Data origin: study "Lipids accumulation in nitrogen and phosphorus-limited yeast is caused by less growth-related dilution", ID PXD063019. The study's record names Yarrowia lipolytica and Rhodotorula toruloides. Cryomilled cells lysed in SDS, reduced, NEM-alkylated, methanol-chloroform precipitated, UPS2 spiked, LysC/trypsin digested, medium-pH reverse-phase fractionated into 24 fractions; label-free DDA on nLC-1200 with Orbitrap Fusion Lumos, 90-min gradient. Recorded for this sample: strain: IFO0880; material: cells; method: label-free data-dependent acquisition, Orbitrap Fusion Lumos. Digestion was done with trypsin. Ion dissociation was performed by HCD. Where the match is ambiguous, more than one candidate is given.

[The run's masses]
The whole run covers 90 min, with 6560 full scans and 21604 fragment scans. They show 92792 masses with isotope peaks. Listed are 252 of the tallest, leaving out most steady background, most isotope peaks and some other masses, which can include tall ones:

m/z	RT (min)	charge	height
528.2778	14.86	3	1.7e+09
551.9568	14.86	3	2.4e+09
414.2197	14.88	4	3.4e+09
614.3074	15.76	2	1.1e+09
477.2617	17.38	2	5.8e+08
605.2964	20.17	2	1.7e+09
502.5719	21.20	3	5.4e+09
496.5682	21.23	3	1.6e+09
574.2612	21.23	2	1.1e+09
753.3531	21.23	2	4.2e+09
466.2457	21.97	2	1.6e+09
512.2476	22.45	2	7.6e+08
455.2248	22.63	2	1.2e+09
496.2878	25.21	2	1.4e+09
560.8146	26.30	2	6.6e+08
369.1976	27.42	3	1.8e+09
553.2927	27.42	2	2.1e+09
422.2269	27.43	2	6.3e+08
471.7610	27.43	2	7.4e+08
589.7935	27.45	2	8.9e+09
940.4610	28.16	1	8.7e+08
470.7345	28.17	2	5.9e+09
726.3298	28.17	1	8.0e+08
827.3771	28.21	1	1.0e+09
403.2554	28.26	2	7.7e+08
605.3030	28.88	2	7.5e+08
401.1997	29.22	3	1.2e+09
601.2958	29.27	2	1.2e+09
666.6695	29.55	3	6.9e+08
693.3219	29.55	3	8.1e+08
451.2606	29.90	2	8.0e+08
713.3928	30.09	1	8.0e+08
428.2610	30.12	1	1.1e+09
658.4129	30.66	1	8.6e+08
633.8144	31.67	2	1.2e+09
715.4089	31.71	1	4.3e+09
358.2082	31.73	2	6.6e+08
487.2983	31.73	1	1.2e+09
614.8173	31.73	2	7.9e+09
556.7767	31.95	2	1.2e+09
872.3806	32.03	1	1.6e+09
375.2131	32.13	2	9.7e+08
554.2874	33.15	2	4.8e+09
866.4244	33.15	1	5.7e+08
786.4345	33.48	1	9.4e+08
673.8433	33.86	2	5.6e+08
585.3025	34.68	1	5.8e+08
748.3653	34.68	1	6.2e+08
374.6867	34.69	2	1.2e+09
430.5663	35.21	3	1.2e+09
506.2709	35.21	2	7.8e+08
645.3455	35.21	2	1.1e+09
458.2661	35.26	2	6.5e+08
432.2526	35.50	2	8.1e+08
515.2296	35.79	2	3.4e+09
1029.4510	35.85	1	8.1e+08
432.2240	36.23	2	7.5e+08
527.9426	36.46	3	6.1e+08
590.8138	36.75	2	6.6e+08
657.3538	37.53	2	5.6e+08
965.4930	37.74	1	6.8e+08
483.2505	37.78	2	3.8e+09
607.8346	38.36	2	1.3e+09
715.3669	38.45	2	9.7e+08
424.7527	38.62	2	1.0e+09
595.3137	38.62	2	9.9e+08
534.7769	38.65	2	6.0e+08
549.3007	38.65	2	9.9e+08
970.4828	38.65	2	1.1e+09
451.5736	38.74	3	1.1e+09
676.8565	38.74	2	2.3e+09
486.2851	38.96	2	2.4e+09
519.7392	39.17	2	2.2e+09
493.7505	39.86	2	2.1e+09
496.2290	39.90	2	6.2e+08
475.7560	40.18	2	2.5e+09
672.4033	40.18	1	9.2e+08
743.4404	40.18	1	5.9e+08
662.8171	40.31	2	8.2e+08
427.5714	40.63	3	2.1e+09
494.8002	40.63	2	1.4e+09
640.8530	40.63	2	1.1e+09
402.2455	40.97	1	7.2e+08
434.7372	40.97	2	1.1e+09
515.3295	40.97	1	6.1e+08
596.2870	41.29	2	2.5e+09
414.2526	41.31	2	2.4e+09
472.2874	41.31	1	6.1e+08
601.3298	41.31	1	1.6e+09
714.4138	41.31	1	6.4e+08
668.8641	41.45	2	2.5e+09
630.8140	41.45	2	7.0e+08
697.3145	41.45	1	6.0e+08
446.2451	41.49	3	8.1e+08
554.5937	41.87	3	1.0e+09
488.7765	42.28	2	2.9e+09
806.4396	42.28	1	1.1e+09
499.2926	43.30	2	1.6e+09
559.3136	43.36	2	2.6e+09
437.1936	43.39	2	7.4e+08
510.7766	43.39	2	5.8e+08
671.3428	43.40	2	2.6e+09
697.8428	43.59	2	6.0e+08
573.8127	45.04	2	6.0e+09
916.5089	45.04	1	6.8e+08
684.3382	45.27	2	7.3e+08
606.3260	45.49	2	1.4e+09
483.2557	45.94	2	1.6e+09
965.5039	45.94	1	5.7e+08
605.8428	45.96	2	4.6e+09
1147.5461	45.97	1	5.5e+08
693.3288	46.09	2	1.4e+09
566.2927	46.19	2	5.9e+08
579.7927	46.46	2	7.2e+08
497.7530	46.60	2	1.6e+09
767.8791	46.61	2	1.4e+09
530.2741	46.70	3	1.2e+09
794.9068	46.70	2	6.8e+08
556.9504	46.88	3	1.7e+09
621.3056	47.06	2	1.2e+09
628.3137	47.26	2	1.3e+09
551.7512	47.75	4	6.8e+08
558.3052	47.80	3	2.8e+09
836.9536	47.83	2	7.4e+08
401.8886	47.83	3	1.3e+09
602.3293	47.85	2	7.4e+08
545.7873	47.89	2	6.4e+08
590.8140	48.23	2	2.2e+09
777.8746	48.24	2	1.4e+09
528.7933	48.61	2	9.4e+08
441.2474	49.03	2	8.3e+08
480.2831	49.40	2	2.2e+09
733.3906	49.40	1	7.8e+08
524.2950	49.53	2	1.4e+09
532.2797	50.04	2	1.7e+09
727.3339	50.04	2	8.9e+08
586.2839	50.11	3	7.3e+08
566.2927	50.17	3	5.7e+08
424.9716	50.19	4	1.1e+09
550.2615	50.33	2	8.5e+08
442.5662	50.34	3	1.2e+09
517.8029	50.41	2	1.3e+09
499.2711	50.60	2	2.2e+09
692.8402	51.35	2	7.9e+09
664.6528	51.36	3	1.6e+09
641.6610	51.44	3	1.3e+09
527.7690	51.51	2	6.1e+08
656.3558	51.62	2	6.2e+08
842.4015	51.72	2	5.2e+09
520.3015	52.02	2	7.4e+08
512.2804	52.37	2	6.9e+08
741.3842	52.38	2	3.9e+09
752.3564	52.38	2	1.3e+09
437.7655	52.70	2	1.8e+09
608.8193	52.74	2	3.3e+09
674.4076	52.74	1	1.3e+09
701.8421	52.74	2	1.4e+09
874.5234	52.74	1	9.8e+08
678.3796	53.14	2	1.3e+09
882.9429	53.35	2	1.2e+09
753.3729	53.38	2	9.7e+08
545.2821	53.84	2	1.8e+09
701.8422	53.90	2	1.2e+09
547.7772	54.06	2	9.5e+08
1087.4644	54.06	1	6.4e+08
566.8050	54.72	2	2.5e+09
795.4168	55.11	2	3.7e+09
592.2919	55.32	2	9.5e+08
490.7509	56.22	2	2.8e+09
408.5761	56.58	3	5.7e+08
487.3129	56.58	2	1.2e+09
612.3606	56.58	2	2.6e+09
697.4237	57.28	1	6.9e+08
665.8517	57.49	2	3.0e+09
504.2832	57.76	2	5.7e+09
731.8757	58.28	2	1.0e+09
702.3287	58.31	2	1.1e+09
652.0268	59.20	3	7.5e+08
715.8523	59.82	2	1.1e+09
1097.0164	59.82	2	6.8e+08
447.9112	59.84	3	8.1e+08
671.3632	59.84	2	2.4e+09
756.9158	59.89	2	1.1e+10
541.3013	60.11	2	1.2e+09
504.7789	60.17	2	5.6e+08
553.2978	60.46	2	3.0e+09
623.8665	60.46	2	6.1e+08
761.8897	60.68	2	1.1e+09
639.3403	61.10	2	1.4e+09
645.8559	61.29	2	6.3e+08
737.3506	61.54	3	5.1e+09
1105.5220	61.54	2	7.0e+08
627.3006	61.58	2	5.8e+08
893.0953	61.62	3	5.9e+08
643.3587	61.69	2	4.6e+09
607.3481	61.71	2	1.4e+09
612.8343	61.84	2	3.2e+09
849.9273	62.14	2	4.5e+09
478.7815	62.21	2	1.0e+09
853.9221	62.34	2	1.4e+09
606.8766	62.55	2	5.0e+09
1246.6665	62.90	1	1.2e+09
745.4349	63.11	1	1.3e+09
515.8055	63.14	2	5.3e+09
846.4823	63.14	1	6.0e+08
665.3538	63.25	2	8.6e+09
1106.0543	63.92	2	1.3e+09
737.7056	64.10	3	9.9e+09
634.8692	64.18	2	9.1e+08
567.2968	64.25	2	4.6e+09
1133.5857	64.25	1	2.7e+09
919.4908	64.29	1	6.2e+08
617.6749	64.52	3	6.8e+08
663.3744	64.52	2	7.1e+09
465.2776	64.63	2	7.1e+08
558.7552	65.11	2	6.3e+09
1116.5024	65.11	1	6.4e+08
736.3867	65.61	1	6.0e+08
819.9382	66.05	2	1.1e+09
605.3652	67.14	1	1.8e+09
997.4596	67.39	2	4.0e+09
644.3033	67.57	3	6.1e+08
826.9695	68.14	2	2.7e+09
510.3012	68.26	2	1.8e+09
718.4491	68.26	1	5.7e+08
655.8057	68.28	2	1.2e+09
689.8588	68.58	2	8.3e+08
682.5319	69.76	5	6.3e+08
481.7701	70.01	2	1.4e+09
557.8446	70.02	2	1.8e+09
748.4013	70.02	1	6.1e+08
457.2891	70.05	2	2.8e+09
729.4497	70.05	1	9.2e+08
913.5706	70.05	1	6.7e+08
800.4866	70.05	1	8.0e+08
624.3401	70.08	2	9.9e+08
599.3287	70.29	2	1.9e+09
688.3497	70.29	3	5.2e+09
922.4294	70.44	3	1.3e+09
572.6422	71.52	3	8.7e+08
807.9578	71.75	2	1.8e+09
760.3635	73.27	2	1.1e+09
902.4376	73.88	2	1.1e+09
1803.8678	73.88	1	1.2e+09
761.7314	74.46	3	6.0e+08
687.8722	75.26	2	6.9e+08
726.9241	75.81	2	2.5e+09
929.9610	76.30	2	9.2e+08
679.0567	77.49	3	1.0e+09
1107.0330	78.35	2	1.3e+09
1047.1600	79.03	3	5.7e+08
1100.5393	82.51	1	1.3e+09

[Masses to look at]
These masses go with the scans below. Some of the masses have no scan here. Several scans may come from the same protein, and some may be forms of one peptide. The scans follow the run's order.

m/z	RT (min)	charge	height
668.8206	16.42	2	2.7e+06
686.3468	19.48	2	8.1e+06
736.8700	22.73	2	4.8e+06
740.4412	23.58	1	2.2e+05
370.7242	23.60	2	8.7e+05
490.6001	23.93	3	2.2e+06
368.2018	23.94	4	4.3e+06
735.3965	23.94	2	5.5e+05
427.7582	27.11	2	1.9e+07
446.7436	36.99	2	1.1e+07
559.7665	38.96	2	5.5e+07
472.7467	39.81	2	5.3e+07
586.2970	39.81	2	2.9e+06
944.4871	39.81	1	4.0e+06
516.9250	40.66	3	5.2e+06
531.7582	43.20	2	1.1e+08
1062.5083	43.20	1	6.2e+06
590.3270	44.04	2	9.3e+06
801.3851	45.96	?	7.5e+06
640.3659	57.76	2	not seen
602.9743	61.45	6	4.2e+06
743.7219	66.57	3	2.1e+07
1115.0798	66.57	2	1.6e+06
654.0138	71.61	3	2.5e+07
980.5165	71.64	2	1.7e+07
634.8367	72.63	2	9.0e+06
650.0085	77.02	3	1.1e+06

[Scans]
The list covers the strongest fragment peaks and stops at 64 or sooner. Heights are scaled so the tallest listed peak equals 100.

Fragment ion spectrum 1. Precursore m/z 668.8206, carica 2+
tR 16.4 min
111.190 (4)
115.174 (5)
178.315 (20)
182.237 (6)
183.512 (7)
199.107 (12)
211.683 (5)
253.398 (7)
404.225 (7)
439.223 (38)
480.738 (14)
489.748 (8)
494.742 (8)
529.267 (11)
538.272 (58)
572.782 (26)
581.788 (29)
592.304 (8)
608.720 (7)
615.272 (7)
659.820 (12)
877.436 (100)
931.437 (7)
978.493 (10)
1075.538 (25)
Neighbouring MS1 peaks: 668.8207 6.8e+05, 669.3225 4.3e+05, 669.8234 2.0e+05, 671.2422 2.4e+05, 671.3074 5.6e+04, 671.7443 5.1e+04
ID: SSSPTPSTSTAGTR, probable, 90%
Protein: FGENESH: predicted gene_7.461 protein (FGENESH: predicted gene_7.461, A0A0K3CI88)
Explained peaks: 199.107 is internal PT; 404.225 is y4; 439.223 is y9^2; 480.738 is y10-18^2; 489.748 is y10^2; 529.267 is y11-18^2; 538.272 is y11^2; 572.782 is y12-18^2; 581.788 is y12^2; 592.304 is y6; 659.820 is parent-18^2; 877.436 is y9; 978.493 is y10; 1075.538 is y11

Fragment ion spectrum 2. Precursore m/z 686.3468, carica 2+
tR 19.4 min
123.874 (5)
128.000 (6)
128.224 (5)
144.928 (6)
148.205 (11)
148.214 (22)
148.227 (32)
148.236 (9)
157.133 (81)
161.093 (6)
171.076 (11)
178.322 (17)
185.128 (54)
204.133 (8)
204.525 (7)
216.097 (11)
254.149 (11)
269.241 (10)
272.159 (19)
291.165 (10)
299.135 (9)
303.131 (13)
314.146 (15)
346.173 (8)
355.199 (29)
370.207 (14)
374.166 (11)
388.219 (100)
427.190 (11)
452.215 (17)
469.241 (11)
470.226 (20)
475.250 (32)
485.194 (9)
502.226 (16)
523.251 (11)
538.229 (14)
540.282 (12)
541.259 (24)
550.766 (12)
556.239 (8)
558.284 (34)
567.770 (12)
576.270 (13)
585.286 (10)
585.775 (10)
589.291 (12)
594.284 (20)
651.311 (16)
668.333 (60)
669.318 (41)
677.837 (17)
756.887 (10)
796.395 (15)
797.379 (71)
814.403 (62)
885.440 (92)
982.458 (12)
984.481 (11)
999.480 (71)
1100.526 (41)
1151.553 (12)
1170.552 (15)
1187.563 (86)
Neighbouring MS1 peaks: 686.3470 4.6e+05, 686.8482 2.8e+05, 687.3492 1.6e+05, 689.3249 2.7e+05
ID: ALSTNAQPNSPSGK, confident, 99%
Protein: Fimbrin (FGENESH: predicted gene_16.53, A0A0K3CV51)
Explained peaks: 157.133 is a2; 185.128 is b2; 204.133 is y2; 216.097 is internal TN; 254.149 is b3-18; 272.159 is b3; 291.165 is y3; 299.135 is internal PNS; 303.131 is internal STN; 314.146 is internal NAQ; 355.199 is b4-18; 370.207 is y4-18; 374.166 is internal STNA; 388.219 is y4; 427.190 is internal QPNS; 469.241 is b5-18; 470.226 is b5-17; 475.250 is y5; 540.282 is b6-18; 541.259 is b6-17; 550.766 is y11^2; 558.284 is b6; 585.286 is y12-18^2; 585.775 is y12-17^2; 589.291 is y6; 594.284 is y12^2; 668.333 is b7-18; 669.318 is b7-17; 677.837 is parent-17^2; 796.395 is y8-18; 797.379 is y8-17; 814.403 is y8; 885.440 is y9; 982.458 is y10-17; 984.481 is b10; 999.480 is y10; 1100.526 is y11; 1187.563 is y12

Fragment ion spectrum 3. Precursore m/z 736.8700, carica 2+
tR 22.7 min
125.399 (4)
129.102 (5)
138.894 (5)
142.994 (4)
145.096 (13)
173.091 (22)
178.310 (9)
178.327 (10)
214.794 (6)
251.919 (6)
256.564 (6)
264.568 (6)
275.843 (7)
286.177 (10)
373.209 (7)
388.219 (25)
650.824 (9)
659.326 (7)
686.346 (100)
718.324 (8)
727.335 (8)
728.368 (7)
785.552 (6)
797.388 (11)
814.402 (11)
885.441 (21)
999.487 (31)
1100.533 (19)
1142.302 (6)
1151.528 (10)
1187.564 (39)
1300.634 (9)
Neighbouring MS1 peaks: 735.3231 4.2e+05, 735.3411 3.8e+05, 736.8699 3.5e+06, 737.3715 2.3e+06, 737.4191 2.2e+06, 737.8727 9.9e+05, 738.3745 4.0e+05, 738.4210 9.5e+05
Relative to scan 2, this peptide measures about 101.05 Da heavier. Shared peaks include that scan's y4, y8, y9, y10, y11 and y12. Moved by the same mass: scan 2's b2 to 286.177 (b3 here), b3 to 373.209 (b4 here), b6 to 659.326 (b7 here).
ID: TALSTNAQPNSPSGK, confident, 99%
Protein: Fimbrin (FGENESH: predicted gene_16.53, A0A0K3CV51)
Explained peaks: 129.102 is y1-18; 145.096 is a2; 173.091 is b2; 286.177 is b3; 373.209 is b4; 388.219 is y4; 650.824 is y13^2; 659.326 is b7; 686.346 is y7; 728.368 is parent-17^2; 797.388 is y8-17; 814.402 is y8; 885.441 is y9; 999.487 is y10; 1100.533 is y11; 1187.564 is y12; 1300.634 is y13

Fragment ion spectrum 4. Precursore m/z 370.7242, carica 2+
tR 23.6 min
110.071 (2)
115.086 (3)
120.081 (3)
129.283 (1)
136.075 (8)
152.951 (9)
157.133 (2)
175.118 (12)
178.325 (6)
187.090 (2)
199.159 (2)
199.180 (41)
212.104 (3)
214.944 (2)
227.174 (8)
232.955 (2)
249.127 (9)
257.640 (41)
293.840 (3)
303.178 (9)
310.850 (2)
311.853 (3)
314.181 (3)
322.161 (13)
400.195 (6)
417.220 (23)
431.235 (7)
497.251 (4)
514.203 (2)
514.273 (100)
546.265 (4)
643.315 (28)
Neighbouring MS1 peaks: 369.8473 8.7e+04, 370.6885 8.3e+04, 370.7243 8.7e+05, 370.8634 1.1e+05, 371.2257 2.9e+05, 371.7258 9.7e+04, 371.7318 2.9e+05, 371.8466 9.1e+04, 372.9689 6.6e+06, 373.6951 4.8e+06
ID: LLPNGAR, probable, 90%
Protein: Arylamine N-acetyltransferase 1 (FGENESH: predicted gene_7.304, A0A0K3CGG6)
Explained peaks: 175.118 is y1; 199.180 is a2; 212.104 is internal PN; 227.174 is b2; 249.127 is y5-17^2; 257.640 is y5^2; 303.178 is y3; 314.181 is y6^2; 400.195 is y4-17; 417.220 is y4; 497.251 is y5-17; 514.273 is y5

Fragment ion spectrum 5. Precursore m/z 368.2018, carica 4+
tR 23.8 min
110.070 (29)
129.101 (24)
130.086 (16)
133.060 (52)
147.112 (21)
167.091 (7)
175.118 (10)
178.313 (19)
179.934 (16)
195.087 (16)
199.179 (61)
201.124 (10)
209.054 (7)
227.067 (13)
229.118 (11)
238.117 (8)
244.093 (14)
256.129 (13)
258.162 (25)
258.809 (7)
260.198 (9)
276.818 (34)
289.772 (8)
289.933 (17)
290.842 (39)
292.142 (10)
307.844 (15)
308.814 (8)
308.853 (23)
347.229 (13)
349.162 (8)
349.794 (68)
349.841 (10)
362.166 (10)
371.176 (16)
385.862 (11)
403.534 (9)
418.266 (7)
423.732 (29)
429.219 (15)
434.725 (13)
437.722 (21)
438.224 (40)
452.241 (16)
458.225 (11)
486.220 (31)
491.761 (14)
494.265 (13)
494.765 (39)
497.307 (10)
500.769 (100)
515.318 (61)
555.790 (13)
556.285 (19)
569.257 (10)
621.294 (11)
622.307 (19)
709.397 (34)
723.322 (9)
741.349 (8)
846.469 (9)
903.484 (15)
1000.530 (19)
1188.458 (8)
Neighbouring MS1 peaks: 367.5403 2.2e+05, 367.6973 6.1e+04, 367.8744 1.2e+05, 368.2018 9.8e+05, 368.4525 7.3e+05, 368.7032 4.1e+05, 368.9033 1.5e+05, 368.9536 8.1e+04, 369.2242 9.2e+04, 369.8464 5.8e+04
ID: LIDQPGHGHPASLK, confident, 99%
Protein: Cyclin-dependent protein kinase inhibitor (FGENESH: predicted gene_7.247, A0A0K3CLC3)
Explained peaks: 110.070 is immonium H; 129.101 is y1-18; 130.086 is y1-17; 147.112 is y1; 167.091 is internal GH-28; 195.087 is internal GH; 199.179 is a2; 201.124 is y4-17^2; 229.118 is internal ID; 238.117 is internal PAS-18; 244.093 is internal DQ; 256.129 is internal PAS; 258.162 is y5^2; 260.198 is y2; 292.142 is internal PGH; 347.229 is y3; 349.162 is internal PGHG; 418.266 is y4; 423.732 is y8^2; 452.241 is y9^2; 486.220 is internal PGHGH; 491.761 is y10-18^2; 497.307 is y5-18; 500.769 is y10^2; 515.318 is y5; 555.790 is y11-18^2; 556.285 is y11-17^2; 622.307 is y12^2; 709.397 is y7; 846.469 is y8; 903.484 is y9; 1000.530 is y10

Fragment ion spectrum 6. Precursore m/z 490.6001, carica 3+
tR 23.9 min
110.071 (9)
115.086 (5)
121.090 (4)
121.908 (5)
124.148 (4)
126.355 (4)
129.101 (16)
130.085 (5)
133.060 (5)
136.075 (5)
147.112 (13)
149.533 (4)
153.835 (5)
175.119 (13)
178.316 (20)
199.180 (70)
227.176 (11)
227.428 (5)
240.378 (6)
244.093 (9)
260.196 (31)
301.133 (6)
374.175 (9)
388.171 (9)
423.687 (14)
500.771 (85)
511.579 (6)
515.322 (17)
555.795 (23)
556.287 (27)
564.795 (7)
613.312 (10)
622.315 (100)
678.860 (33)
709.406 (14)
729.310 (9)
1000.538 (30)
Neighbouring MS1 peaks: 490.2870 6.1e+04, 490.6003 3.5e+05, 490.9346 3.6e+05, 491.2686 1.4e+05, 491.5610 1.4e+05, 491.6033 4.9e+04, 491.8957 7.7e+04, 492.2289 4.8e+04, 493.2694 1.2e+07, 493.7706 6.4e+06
Same neutral mass as scan 5, in a different charge state and at about the same time. Recurring here: scan 5's y1, y2, y5, y7, y10, y10^2 and y12^2.
ID: LIDQPGHGHPASLK, confident, 99%
Protein: Cyclin-dependent protein kinase inhibitor (FGENESH: predicted gene_7.247, A0A0K3CLC3)
Explained peaks: 110.071 is immonium H; 129.101 is y1-18; 130.085 is y1-17; 147.112 is y1; 199.180 is a2; 227.176 is b2; 244.093 is internal DQ; 260.196 is y2; 500.771 is y10^2; 515.322 is y5; 555.795 is y11-18^2; 556.287 is y11-17^2; 564.795 is y11^2; 613.312 is y12-18^2; 622.315 is y12^2; 678.860 is y13^2; 709.406 is y7; 1000.538 is y10

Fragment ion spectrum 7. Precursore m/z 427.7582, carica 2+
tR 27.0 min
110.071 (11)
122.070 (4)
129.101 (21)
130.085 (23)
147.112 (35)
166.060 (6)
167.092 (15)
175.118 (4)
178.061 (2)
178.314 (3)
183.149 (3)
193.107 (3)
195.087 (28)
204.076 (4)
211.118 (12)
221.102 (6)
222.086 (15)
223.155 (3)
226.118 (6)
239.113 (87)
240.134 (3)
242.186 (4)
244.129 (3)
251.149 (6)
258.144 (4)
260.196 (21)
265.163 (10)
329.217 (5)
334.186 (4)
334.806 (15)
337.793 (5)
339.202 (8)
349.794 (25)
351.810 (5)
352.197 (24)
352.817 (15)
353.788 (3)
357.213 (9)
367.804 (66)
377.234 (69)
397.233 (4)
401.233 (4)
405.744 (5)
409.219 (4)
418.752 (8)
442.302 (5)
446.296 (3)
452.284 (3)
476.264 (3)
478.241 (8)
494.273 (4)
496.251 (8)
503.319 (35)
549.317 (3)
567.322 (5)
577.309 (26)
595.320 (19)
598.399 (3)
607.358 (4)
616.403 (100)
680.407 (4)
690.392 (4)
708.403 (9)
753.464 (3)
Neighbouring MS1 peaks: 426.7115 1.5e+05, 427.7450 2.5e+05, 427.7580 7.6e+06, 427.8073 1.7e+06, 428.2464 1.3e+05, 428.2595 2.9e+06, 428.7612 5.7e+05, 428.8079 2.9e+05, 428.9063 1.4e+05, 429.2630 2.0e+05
ID: THLGSVLK, confident, 99%
Protein: 60S ribosomal export protein NMD3 (FGENESH: predicted gene_2.119, A0A0K3C5W7)
Explained peaks: 110.071 is immonium H; 129.101 is y1-18; 130.085 is y1-17; 147.112 is y1; 211.118 is a2; 221.102 is b2-18; 223.155 is internal HL-28; 226.118 is internal GSV-18; 239.113 is b2; 240.134 is internal LGS-18; 242.186 is y2-18; 244.129 is internal GSV; 251.149 is internal HL; 258.144 is internal LGS; 260.196 is y2; 334.186 is b3-18; 352.197 is b3; 357.213 is internal LGSV; 377.234 is y7^2; 409.219 is b4; 418.752 is parent-18^2; 446.296 is y4; 478.241 is b5-18; 496.251 is b5; 503.319 is y5; 567.322 is a6; 577.309 is b6-18; 595.320 is b6; 616.403 is y6; 680.407 is a7; 690.392 is b7-18; 708.403 is b7; 753.464 is y7

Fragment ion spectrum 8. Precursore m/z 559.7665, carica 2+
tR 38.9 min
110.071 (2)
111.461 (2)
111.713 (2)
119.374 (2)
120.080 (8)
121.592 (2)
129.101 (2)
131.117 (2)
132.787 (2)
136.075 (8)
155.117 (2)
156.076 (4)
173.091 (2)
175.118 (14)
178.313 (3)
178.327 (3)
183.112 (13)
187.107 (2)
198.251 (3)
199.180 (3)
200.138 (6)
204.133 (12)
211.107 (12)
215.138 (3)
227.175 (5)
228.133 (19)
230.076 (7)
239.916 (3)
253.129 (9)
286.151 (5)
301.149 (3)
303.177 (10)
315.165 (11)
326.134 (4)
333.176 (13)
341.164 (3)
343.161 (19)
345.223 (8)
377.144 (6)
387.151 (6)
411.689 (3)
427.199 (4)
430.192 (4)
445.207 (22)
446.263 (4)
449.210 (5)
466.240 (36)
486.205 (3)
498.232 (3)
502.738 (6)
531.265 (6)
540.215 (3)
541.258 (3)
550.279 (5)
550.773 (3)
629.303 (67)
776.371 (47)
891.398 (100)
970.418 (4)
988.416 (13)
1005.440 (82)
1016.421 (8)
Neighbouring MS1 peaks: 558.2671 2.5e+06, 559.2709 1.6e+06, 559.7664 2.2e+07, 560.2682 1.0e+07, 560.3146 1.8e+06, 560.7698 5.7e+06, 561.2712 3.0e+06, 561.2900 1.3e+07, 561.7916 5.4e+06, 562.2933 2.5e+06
ID: INDFYYQR, confident, 99%
Protein: Cyclin-dependent protein kinase inhibitor (FGENESH: predicted gene_7.247, A0A0K3CLC3)
Explained peaks: 120.080 is immonium F; 136.075 is immonium Y; 175.118 is y1; 200.138 is a2; 211.107 is b2-17; 228.133 is b2; 230.076 is internal ND; 286.151 is y2-17; 303.177 is y2; 315.165 is a3; 326.134 is b3-17; 343.161 is b3; 377.144 is internal NDF; 449.210 is y3-17; 466.240 is y3; 629.303 is y4; 776.371 is y5; 891.398 is y6; 988.416 is y7-17; 1005.440 is y7

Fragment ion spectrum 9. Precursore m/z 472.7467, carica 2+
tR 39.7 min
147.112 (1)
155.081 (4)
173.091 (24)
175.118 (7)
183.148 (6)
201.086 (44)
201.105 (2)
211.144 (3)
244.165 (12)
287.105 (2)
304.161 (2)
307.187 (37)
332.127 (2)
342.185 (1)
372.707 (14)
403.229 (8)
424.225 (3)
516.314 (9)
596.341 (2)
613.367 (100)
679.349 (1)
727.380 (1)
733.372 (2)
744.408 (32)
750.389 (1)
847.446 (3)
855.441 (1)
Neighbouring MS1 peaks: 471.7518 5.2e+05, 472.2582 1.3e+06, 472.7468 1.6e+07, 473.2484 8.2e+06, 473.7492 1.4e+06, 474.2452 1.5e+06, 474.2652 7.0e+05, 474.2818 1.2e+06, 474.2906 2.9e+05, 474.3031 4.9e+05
ID: AQ[Deamidated]MPIVER, confident, 98%
Protein: 40S ribosomal protein s5 (Rt10032_c05g2268, A0A511KD00)
Explained peaks: 173.091 is a2; 175.118 is y1; 183.148 is internal PI-28; 201.086 is b2; 211.144 is internal PI; 304.161 is y2; 307.187 is y5^2; 332.127 is b3; 342.185 is internal MPI; 372.707 is y6^2; 403.229 is y3; 516.314 is y4; 596.341 is y5-17; 613.367 is y5; 727.380 is y6-17; 744.408 is y6; 855.441 is y7-18

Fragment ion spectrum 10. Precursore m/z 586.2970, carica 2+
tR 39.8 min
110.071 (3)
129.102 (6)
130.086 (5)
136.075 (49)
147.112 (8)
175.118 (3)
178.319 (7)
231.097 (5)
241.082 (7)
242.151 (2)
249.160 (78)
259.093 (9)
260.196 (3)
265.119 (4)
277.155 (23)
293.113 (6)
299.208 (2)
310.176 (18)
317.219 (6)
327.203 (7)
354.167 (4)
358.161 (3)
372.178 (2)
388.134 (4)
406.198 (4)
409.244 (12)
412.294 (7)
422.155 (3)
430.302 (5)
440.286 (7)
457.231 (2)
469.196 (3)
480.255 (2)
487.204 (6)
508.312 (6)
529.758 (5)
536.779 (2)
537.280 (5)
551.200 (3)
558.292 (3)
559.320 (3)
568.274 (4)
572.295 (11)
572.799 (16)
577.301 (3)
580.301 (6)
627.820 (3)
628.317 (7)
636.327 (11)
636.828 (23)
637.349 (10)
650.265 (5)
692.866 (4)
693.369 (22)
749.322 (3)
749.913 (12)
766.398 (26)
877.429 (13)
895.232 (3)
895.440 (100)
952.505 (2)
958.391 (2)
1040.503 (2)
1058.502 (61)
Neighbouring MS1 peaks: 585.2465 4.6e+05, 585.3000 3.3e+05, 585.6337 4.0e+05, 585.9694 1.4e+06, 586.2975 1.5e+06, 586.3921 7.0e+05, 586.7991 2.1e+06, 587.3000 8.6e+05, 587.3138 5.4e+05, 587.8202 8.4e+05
ID: IYEEEVVYK, confident, 99%
Protein: FGENESH: predicted gene_8.110 protein (FGENESH: predicted gene_8.110, A0A0K3CFB2)
Explained peaks: 129.102 is y1-18; 130.086 is y1-17; 136.075 is immonium Y; 147.112 is y1; 231.097 is internal EE-28; 241.082 is internal EE-18; 249.160 is a2; 259.093 is internal EE; 265.119 is internal YE-28; 277.155 is b2; 293.113 is internal YE; 310.176 is y2; 358.161 is internal EEV; 388.134 is internal EEE; 406.198 is b3; 409.244 is y3; 422.155 is internal YEE; 457.231 is internal EEVV; 487.204 is internal EEEV; 508.312 is y4; 529.758 is y8^2; 551.200 is internal YEEE; 637.349 is y5; 766.398 is y6; 877.429 is y7-18; 895.440 is y7; 1058.502 is y8

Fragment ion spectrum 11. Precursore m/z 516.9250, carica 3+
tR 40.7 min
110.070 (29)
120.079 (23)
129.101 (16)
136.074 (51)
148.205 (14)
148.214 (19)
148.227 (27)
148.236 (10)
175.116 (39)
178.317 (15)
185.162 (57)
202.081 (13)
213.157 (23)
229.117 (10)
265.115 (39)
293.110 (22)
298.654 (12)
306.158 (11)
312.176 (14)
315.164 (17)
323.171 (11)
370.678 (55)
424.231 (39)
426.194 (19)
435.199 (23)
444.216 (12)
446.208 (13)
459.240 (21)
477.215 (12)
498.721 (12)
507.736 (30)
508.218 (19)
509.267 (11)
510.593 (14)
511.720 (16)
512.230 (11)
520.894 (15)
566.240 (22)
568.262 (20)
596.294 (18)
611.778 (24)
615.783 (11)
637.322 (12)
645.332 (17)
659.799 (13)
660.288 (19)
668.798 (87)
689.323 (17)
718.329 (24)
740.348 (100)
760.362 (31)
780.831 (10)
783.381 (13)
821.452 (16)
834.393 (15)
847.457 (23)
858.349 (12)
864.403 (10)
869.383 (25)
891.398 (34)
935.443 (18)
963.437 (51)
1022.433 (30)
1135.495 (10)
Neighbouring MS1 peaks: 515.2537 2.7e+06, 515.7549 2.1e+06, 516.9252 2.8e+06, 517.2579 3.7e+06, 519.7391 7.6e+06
ID: LVNSLMMN[Deamidated]GRNNGK, confident, 99%
Protein: 40S ribosomal protein s5 (Rt10032_c05g2268, A0A511KD00)
Explained peaks: 129.101 is y1-18; 185.162 is a2; 213.157 is b2; 315.164 is internal NSL; 323.171 is y6^2; 446.208 is y8^2; 511.720 is y9^2; 568.262 is y10^2; 611.778 is y11^2; 645.332 is y6; 659.799 is y12-18^2; 660.288 is y12-17^2; 668.798 is y12^2; 718.329 is y13^2; 760.362 is y7; 891.398 is y8; 1022.433 is y9

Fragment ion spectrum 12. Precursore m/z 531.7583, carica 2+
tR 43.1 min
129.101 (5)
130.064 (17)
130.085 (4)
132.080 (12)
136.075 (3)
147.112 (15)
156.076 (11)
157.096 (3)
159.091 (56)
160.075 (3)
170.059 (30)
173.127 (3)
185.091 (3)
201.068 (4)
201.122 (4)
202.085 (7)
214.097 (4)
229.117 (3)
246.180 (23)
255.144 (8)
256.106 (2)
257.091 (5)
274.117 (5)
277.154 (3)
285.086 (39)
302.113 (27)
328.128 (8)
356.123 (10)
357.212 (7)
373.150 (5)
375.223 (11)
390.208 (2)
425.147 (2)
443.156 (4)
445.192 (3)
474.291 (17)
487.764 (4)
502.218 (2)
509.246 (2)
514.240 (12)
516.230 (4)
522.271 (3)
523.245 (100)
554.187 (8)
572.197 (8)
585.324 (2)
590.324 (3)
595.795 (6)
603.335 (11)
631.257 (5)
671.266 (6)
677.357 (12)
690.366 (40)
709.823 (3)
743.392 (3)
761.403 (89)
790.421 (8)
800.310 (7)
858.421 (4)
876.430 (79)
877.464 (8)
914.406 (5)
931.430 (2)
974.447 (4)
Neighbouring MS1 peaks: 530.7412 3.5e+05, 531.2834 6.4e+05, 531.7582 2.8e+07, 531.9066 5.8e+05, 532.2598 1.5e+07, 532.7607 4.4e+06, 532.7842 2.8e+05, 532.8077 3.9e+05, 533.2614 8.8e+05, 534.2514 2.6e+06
ID: WDASEVEVK, confident, 99%
Protein: 40S ribosomal protein s5 (Rt10032_c05g2268, A0A511KD00)
Explained peaks: 129.101 is y1-18; 130.085 is y1-17; 147.112 is y1; 159.091 is immonium W; 201.122 is internal EV-28; 229.117 is internal EV; 246.180 is y2; 274.117 is a2; 302.113 is b2; 357.212 is y3-18; 373.150 is b3; 375.223 is y3; 445.192 is internal SEVE; 474.291 is y4; 523.245 is parent-17^2; 585.324 is y5-18; 603.335 is y5; 690.366 is y6; 743.392 is y7-18; 761.403 is y7; 858.421 is y8-18; 876.430 is y8

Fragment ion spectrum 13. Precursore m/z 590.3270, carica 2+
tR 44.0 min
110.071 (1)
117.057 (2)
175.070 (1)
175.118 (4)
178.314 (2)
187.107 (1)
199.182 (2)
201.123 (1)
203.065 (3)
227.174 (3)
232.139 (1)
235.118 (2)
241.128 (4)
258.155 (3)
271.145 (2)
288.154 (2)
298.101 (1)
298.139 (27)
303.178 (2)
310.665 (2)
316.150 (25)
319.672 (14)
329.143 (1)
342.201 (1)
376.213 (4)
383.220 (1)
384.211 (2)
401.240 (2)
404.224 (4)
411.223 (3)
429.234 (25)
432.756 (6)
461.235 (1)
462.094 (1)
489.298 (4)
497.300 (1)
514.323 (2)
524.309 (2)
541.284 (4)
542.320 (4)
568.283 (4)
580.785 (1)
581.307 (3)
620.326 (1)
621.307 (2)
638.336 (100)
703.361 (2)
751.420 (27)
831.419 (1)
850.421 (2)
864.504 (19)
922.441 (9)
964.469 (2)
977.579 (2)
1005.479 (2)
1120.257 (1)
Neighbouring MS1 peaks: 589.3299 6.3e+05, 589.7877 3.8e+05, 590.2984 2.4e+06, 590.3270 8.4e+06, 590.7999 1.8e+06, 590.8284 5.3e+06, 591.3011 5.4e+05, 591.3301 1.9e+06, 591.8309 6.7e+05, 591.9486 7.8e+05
ID: N[Deamidated]SILLPHTAGR, confident, 98%
Protein: 40S ribosomal protein s5 (Rt10032_c05g2268, A0A511KD00)
Explained peaks: 110.071 is immonium H; 175.070 is a2; 175.118 is y1; 199.182 is internal IL-28; 201.123 is internal SI; 203.065 is b2; 227.174 is internal IL; 232.139 is y2; 235.118 is internal PH; 271.145 is y5^2; 288.154 is a3; 298.139 is b3-18; 303.178 is y3; 310.665 is y6-18^2; 316.150 is b3; 319.672 is y6^2; 376.213 is y7^2; 401.240 is a4; 404.224 is y4; 411.223 is b4-18; 429.234 is b4; 432.756 is y8^2; 489.298 is y9^2; 514.323 is a5; 524.309 is b5-18; 541.284 is y5; 542.320 is b5; 620.326 is y6-18; 621.307 is y6-17; 638.336 is y6; 751.420 is y7; 864.504 is y8; 977.579 is y9

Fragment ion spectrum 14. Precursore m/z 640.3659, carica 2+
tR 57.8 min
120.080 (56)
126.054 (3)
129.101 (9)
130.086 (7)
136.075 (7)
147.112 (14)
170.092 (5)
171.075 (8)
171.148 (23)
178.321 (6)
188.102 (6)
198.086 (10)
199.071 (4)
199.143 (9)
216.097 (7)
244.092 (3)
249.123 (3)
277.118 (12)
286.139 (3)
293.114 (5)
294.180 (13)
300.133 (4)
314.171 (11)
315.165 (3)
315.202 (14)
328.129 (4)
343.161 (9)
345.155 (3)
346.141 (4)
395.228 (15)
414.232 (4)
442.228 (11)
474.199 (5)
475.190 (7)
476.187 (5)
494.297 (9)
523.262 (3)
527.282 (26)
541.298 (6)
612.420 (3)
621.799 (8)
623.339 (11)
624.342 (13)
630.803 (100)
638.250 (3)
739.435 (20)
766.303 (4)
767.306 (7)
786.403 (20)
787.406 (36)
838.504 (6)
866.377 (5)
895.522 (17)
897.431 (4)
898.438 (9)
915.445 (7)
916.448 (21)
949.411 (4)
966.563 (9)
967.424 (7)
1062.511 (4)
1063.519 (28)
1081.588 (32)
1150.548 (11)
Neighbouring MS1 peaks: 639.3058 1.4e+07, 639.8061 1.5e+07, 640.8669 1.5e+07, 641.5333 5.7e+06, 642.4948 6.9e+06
ID: VVDAGVVIPDPAK, confident, 99%
Protein: Arylamine N-acetyltransferase 1 (FGENESH: predicted gene_7.304, A0A0K3CGG6)
Explained peaks: 129.101 is y1-18; 130.086 is y1-17; 147.112 is y1; 171.148 is a2; 199.143 is b2; 244.092 is internal DAG; 286.139 is internal VDA; 314.171 is b3; 315.202 is y3; 343.161 is internal VDAG; 414.232 is a5; 442.228 is b5; 527.282 is y5; 541.298 is b6; 623.339 is y6-17; 739.435 is y7; 838.504 is y8; 895.522 is y9; 966.563 is y10; 1081.588 is y11
Probably mixed in: QSFEYEVTFK [z=2] - 216.097 is b2; 294.180 is y2; 395.228 is y3; 494.297 is y4; 786.403 is y6; 915.445 is y7; 1062.511 is y8

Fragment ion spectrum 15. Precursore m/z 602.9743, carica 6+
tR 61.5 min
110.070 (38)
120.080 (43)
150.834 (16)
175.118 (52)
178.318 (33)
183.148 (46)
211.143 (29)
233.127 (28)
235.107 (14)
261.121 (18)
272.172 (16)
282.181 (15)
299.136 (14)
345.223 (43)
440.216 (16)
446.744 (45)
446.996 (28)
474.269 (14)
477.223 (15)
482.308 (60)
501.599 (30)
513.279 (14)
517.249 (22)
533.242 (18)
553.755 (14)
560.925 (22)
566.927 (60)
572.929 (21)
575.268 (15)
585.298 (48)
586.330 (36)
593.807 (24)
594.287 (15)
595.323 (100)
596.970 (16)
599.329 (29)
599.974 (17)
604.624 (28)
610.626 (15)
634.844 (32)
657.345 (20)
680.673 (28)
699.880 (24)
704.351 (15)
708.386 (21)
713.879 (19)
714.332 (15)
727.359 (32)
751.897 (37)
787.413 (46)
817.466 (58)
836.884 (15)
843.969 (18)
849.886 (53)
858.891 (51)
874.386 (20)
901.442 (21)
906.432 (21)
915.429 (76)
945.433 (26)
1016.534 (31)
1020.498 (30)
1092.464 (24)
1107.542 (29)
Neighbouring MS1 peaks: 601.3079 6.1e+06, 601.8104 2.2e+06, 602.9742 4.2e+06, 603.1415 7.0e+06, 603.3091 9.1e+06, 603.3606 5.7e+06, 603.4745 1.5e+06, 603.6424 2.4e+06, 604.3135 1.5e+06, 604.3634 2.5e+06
ID: [Acetyl]-MDDPRPPRPGEHSTTLPLASFAATHAPTHPLPR, probable, 90%
Protein: FGENESH: predicted gene_7.461 protein (FGENESH: predicted gene_7.461, A0A0K3CI88)
Explained peaks: 110.070 is immonium H; 120.080 is immonium F; 175.118 is y1; 183.148 is internal LP-28; 211.143 is internal LP; 235.107 is internal SF; 272.172 is y2; 282.181 is internal PLA; 482.308 is y4; 501.599 is y14^3; 513.279 is y9^2; 572.929 is b15^3; 595.323 is y17^3; 599.329 is y11^2; 599.974 is parent-18^6; 610.626 is b16^3; 634.844 is y12^2; 680.673 is b18^3; 699.880 is y13-17^2; 704.351 is b19^3; 708.386 is y13^2; 714.332 is b12^2; 751.897 is y14^2; 787.413 is y15^2; 817.466 is y7; 843.969 is y16^2; 849.886 is b15-18^2; 858.891 is b15^2; 906.432 is b16-18^2; 915.429 is b16^2; 1020.498 is b18^2

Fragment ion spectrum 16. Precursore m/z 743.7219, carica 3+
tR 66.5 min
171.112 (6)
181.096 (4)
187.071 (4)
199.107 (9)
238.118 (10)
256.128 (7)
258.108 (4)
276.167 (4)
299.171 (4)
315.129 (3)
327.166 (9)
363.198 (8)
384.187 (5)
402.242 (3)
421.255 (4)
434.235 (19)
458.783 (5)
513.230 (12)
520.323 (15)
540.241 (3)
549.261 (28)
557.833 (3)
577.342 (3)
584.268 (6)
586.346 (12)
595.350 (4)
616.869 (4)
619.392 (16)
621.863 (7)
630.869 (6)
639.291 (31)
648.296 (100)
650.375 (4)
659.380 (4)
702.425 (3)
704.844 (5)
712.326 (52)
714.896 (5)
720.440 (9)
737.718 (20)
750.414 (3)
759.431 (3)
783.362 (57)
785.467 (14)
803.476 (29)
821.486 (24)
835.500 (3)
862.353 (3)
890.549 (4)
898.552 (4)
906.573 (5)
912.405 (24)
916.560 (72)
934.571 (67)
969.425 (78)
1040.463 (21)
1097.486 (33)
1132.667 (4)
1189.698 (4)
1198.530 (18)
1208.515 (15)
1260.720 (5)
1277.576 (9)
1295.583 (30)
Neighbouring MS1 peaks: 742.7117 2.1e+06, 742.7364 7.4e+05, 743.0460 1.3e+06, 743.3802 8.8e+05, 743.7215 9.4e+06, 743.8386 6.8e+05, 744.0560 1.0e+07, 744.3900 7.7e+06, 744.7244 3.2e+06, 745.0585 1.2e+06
ID: GILHVVTTLPTGAGEAYDASTR, confident, 99%
Protein: Putative microtubule-associated protein (FGENESH: predicted gene_14.155, A0A0K3CM56)
Explained peaks: 171.112 is b2; 181.096 is internal PT-18; 187.071 is internal GE; 199.107 is internal PT; 238.118 is internal PTG-18; 256.128 is internal PTG; 258.108 is internal AGE; 276.167 is y2; 315.129 is internal GAGE; 327.166 is internal PTGA; 363.198 is y3; 384.187 is internal PTGAG; 402.242 is b8-18^2; 421.255 is b4; 434.235 is y4; 458.783 is b9-18^2; 513.230 is internal PTGAGE; 520.323 is b5; 540.241 is y11-18^2; 549.261 is y5; 557.833 is b11-18^2; 586.346 is b12-18^2; 595.350 is b12^2; 619.392 is b6; 621.863 is b13-18^2; 630.869 is b13^2; 639.291 is y13-18^2; 648.296 is y13^2; 650.375 is b14-18^2; 659.380 is b14^2; 702.425 is b7-18; 704.844 is y14^2; 712.326 is y6; 714.896 is b15-18^2; 720.440 is b7; 737.718 is parent-18^3; 750.414 is b16-18^2; 783.362 is y7; 803.476 is b8-18; 821.486 is b8; 906.573 is a9; 912.405 is y8; 916.560 is b9-18; 934.571 is b9; 969.425 is y9; 1040.463 is y10; 1097.486 is y11; 1132.667 is b11; 1189.698 is b12; 1198.530 is y12; 1260.720 is b13; 1277.576 is y13-18; 1295.583 is y13

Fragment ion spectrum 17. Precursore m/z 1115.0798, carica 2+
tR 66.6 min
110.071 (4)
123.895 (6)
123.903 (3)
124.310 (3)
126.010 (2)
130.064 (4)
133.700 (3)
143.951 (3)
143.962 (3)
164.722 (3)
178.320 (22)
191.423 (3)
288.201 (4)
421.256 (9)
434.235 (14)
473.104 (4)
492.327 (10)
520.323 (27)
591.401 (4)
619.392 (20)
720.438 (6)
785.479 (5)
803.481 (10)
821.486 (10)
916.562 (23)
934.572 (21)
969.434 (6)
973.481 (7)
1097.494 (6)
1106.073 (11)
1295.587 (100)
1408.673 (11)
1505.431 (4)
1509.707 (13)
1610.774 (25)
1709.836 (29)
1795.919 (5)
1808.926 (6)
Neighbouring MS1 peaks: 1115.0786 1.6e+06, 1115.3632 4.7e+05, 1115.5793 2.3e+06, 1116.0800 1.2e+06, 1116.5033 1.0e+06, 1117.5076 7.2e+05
The same neutral mass as scan 16, at another charge and at about the same time. Shared peaks include scan 16's b6, b7, b8, b9, y4, y9, y11 and y13.
ID: GILHVVTTLPTGAGEAYDASTR, probable, 90%
Protein: Putative microtubule-associated protein (FGENESH: predicted gene_14.155, A0A0K3CM56)
Explained peaks: 110.071 is immonium H; 421.256 is b4; 434.235 is y4; 492.327 is a5; 520.323 is b5; 591.401 is a6; 619.392 is b6; 720.438 is b7; 803.481 is b8-18; 821.486 is b8; 916.562 is b9-18; 934.572 is b9; 969.434 is y9; 973.481 is y19^2; 1097.494 is y11; 1106.073 is parent-18^2; 1295.587 is y13; 1408.673 is y14; 1509.707 is y15; 1610.774 is y16; 1709.836 is y17; 1795.919 is b18

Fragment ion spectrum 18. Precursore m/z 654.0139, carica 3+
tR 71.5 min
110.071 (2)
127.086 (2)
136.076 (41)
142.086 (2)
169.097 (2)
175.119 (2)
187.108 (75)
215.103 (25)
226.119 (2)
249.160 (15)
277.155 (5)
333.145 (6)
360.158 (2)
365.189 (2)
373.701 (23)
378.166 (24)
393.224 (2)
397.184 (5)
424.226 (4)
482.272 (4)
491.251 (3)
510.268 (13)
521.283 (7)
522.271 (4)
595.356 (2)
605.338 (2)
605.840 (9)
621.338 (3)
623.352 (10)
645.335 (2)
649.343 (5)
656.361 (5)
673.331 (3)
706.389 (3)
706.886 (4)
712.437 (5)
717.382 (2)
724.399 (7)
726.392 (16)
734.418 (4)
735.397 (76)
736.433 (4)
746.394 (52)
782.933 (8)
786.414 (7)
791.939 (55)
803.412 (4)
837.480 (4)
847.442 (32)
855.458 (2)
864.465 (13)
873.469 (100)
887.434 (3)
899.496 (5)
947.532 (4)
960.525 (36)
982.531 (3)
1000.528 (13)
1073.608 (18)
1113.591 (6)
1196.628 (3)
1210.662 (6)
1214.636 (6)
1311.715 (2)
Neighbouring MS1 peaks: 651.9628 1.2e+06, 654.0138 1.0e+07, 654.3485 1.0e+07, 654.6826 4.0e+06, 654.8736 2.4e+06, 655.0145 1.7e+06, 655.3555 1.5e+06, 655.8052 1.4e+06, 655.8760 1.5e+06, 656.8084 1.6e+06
ID: DVYLGTTHLLTPQQFAR, confident, 99%
Protein: BY PROTMAP: gi|472587294|gb|EMS24793.1| Sec1 family protein [Rhodosporidium toruloides NP11] gi|647401221|emb|CDR47304.1| RHTO0S14e01970g1_1 [Rhodosporidium toruloides] (FGENESH: predicted gene_2.581, A0A0K3CEC5)
Explained peaks: 110.071 is immonium H; 136.076 is immonium Y; 175.119 is y1; 187.108 is a2; 215.103 is b2; 226.119 is internal PQ; 249.160 is internal YL-28; 277.155 is internal YL; 360.158 is b3-18; 365.189 is y6-17^2; 373.701 is y6^2; 378.166 is b3; 393.224 is y3; 397.184 is internal GTTH; 424.226 is y7^2; 491.251 is b4; 521.283 is y4; 605.840 is y10^2; 649.343 is y5; 706.886 is y12^2; 726.392 is y13-18^2; 735.397 is y13^2; 746.394 is y6; 782.933 is y14-18^2; 791.939 is y14^2; 847.442 is y7; 864.465 is y15-18^2; 873.469 is y15^2; 887.434 is b8; 960.525 is y8; 1073.608 is y9; 1113.591 is b10; 1196.628 is b11-18; 1210.662 is y10; 1214.636 is b11

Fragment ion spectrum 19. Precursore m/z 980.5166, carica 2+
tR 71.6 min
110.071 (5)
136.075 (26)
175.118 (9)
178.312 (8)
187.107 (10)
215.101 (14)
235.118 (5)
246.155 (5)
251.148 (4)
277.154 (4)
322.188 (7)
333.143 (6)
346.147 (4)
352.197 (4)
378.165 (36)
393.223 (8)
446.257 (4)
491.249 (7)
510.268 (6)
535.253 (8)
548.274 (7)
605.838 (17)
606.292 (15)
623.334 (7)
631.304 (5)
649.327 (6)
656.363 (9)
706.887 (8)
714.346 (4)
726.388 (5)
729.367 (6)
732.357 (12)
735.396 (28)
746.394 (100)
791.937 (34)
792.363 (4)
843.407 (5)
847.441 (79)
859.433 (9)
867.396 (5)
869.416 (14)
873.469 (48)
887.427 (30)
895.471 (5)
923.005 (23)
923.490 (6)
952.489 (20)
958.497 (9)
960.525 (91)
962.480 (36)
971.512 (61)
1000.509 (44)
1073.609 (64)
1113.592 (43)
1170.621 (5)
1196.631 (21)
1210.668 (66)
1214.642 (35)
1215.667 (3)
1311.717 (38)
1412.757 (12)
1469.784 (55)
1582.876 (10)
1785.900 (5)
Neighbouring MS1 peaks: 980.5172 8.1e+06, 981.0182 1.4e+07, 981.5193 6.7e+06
The same neutral mass as scan 18, in a different charge state and at about the same time. Recurring here: scan 18's y8, y9, y10, y10^2, y12^2, y13^2, y14^2 and y15^2.
ID: DVYLGTTHLLTPQQFAR, confident, 99%
Protein: BY PROTMAP: gi|472587294|gb|EMS24793.1| Sec1 family protein [Rhodosporidium toruloides NP11] gi|647401221|emb|CDR47304.1| RHTO0S14e01970g1_1 [Rhodosporidium toruloides] (FGENESH: predicted gene_2.581, A0A0K3CEC5)
Explained peaks: 110.071 is immonium H; 136.075 is immonium Y; 175.118 is y1; 187.107 is a2; 215.101 is b2; 246.155 is y2; 251.148 is internal HL; 277.154 is internal YL; 352.197 is internal THL; 378.165 is b3; 393.223 is y3; 491.249 is b4; 548.274 is b5; 605.838 is y10^2; 631.304 is b6-18; 706.887 is y12^2; 726.388 is y13-18^2; 729.367 is y6-17; 732.357 is b7-18; 735.396 is y13^2; 746.394 is y6; 791.937 is y14^2; 847.441 is y7; 859.433 is a8; 869.416 is b8-18; 873.469 is y15^2; 887.427 is b8; 923.005 is y16^2; 960.525 is y8; 971.512 is parent-18^2; 1000.509 is b9; 1073.609 is y9; 1113.592 is b10; 1196.631 is b11-18; 1210.668 is y10; 1214.642 is b11; 1412.757 is y12; 1469.784 is y13; 1582.876 is y14; 1785.900 is b16

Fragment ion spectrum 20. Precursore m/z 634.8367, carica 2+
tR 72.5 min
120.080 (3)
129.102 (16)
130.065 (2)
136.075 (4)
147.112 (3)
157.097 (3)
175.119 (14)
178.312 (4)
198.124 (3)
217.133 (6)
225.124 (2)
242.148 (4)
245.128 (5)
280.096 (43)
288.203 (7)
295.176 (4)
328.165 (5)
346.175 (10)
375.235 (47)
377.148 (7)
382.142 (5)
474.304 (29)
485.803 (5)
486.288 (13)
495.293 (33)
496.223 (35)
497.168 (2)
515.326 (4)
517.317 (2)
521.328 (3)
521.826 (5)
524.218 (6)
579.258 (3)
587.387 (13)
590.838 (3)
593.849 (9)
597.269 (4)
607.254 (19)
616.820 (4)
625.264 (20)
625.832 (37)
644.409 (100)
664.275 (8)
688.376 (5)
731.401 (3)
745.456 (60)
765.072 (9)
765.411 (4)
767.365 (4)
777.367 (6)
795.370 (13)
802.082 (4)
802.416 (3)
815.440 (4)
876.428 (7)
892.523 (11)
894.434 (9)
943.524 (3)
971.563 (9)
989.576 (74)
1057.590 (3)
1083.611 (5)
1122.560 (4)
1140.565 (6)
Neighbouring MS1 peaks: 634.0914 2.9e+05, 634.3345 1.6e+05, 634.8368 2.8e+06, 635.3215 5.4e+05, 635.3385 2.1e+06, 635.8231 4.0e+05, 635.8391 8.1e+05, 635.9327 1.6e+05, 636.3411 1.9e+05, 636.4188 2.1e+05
ID: KC[Trioxidation]PFTGLVSIR, probable, 90%
Protein: Small ribosomal subunit protein uS17 (AAT19DRAFT_13898, A0A2T0AA83)
Explained peaks: 120.080 is immonium F; 175.119 is y1; 217.133 is internal PF-28; 245.128 is internal PF; 280.096 is b2; 288.203 is y2; 328.165 is internal PFT-18; 346.175 is internal PFT; 375.235 is y3; 377.148 is b3; 474.304 is y4; 486.288 is y9-18^2; 495.293 is y9^2; 496.223 is a4; 497.168 is internal C[Trioxidation]PFT; 524.218 is b4; 587.387 is y5; 597.269 is a5; 607.254 is b5-18; 625.264 is b5; 625.832 is parent-18^2; 644.409 is y6; 664.275 is b6-18; 745.456 is y7; 777.367 is b7-18; 795.370 is b7; 876.428 is b8-18; 892.523 is y8; 894.434 is b8; 971.563 is y9-18; 989.576 is y9; 1122.560 is y10-18; 1140.565 is y10

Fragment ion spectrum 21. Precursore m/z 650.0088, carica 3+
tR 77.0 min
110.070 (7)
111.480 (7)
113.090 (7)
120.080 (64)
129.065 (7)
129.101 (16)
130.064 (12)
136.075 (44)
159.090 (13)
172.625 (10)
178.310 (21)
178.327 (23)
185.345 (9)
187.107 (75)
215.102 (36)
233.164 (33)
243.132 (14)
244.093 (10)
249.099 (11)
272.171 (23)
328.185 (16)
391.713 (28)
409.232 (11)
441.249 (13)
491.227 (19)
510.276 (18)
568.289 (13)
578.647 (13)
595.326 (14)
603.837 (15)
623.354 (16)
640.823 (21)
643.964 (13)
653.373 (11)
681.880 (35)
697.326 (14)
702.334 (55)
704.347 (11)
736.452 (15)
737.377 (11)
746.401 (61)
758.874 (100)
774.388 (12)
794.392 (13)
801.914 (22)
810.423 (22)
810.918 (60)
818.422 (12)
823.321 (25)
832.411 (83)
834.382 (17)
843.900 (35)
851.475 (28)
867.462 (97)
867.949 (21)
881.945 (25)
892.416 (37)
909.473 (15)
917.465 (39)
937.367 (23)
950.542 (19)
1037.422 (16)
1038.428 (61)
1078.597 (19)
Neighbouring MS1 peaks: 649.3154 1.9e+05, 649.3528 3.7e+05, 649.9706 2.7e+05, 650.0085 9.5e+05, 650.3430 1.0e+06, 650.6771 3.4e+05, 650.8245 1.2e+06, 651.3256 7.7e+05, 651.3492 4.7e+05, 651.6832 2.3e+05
ID: DVLEEGVQQVDLITHPR, confident, 99%
Protein: BY PROTMAP: gi|472587294|gb|EMS24793.1| Sec1 family protein [Rhodosporidium toruloides NP11] gi|647401221|emb|CDR47304.1| RHTO0S14e01970g1_1 [Rhodosporidium toruloides] (FGENESH: predicted gene_2.581, A0A0K3CEC5)
Explained peaks: 110.070 is immonium H; 187.107 is a2; 215.102 is b2; 272.171 is y2; 328.185 is b3; 409.232 is y3; 510.276 is y4; 578.647 is y15^3; 595.326 is y10-17^2; 603.837 is y10^2; 623.354 is y5; 653.373 is y11^2; 681.880 is y12^2; 736.452 is y6; 746.401 is y13^2; 801.914 is y14-18^2; 810.918 is y14^2; 851.475 is y7; 867.462 is y15^2; 950.542 is y8; 1078.597 is y9

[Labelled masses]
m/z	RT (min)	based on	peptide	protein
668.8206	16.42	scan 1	SSSPTPSTSTAGTR	FGENESH: predicted gene_7.461 protein (A0A0K3CI88)
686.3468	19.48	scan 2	ALSTNAQPNSPSGK	Fimbrin (A0A0K3CV51)
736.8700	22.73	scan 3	TALSTNAQPNSPSGK	Fimbrin (A0A0K3CV51)
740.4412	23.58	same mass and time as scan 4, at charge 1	LLPNGAR	Arylamine N-acetyltransferase 1 (A0A0K3CGG6)
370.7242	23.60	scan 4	LLPNGAR	Arylamine N-acetyltransferase 1 (A0A0K3CGG6)
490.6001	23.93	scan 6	LIDQPGHGHPASLK	Cyclin-dependent protein kinase inhibitor (A0A0K3CLC3)
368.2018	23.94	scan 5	LIDQPGHGHPASLK	Cyclin-dependent protein kinase inhibitor (A0A0K3CLC3)
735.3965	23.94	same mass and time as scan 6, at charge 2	LIDQPGHGHPASLK	Cyclin-dependent protein kinase inhibitor (A0A0K3CLC3)
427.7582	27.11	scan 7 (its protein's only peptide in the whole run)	THLGSVLK	60S ribosomal export protein NMD3 (A0A0K3C5W7) (rests on one peptide)
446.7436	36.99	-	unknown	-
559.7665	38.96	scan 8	INDFYYQR	Cyclin-dependent protein kinase inhibitor (A0A0K3CLC3)
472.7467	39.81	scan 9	AQ[Deamidated]MPIVER	40S ribosomal protein s5 (A0A511KD00)
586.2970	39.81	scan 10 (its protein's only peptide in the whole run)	IYEEEVVYK	FGENESH: predicted gene_8.110 protein (A0A0K3CFB2) (rests on one peptide)
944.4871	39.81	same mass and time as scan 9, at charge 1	AQ[Deamidated]MPIVER	40S ribosomal protein s5 (A0A511KD00)
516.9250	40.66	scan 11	LVNSLMMN[Deamidated]GRNNGK	40S ribosomal protein s5 (A0A511KD00)
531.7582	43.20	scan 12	WDASEVEVK	40S ribosomal protein s5 (A0A511KD00)
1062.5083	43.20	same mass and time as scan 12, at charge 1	WDASEVEVK	40S ribosomal protein s5 (A0A511KD00)
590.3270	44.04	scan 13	N[Deamidated]SILLPHTAGR	40S ribosomal protein s5 (A0A511KD00)
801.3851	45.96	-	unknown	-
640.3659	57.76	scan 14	VVDAGVVIPDPAK	Arylamine N-acetyltransferase 1 (A0A0K3CGG6)
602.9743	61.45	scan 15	[Acetyl]-MDDPRPPRPGEHSTTLPLASFAATHAPTHPLPR	FGENESH: predicted gene_7.461 protein (A0A0K3CI88)
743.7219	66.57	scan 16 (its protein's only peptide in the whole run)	GILHVVTTLPTGAGEAYDASTR	Putative microtubule-associated protein (A0A0K3CM56) (rests on one peptide)
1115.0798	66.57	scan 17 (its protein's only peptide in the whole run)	GILHVVTTLPTGAGEAYDASTR	Putative microtubule-associated protein (A0A0K3CM56) (rests on one peptide)
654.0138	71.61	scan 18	DVYLGTTHLLTPQQFAR	BY PROTMAP: gi|472587294|gb|EMS24793.1| Sec1 family protein [Rhodosporidium toruloides NP11] gi|647401221|emb|CDR47304.1| RHTO0S14e01970g1_1 [Rhodosporidium toruloides] (A0A0K3CEC5)
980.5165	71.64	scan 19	DVYLGTTHLLTPQQFAR	BY PROTMAP: gi|472587294|gb|EMS24793.1| Sec1 family protein [Rhodosporidium toruloides NP11] gi|647401221|emb|CDR47304.1| RHTO0S14e01970g1_1 [Rhodosporidium toruloides] (A0A0K3CEC5)
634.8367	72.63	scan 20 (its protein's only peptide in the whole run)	KC[Trioxidation]PFTGLVSIR	Small ribosomal subunit protein uS17 (A0A2T0AA83) (rests on one peptide)
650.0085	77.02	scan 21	DVLEEGVQQVDLITHPR	BY PROTMAP: gi|472587294|gb|EMS24793.1| Sec1 family protein [Rhodosporidium toruloides NP11] gi|647401221|emb|CDR47304.1| RHTO0S14e01970g1_1 [Rhodosporidium toruloides] (A0A0K3CEC5)

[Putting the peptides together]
- Scans 1 and 15: 2 peptides of FGENESH: predicted gene_7.461 protein (FGENESH: predicted gene_7.461, A0A0K3CI88). These scans cover residues 1-33 and 436-449 of its 604 residues.
- Scans 2 and 3: 2 peptides of Fimbrin (FGENESH: predicted gene_16.53, A0A0K3CV51). These scans cover residues 43-57 of its 672 residues.
- Scans 4 and 14: 2 peptides of Arylamine N-acetyltransferase 1 (FGENESH: predicted gene_7.304, A0A0K3CGG6). These scans cover residues 231-243 and 291-297 of its 357 residues.
- Scans 5, 6 and 8: 2 peptides of Cyclin-dependent protein kinase inhibitor (FGENESH: predicted gene_7.247, A0A0K3CLC3). These scans cover residues 112-119 and 697-710 of its 1137 residues.
- Scans 9, 11, 12 and 13: 4 peptides of 40S ribosomal protein s5 (Rt10032_c05g2268, A0A511KD00). These scans cover residues 52-60, 72-82 and 91-112 of its 231 residues.
- Scans 18, 19 and 21: 2 peptides of BY PROTMAP: gi|472587294|gb|EMS24793.1| Sec1 family protein [Rhodosporidium toruloides NP11] gi|647401221|emb|CDR47304.1| RHTO0S14e01970g1_1 [Rhodosporidium toruloides] (FGENESH: predicted gene_2.581, A0A0K3CEC5). These scans cover residues 44-60 and 613-629 of its 750 residues.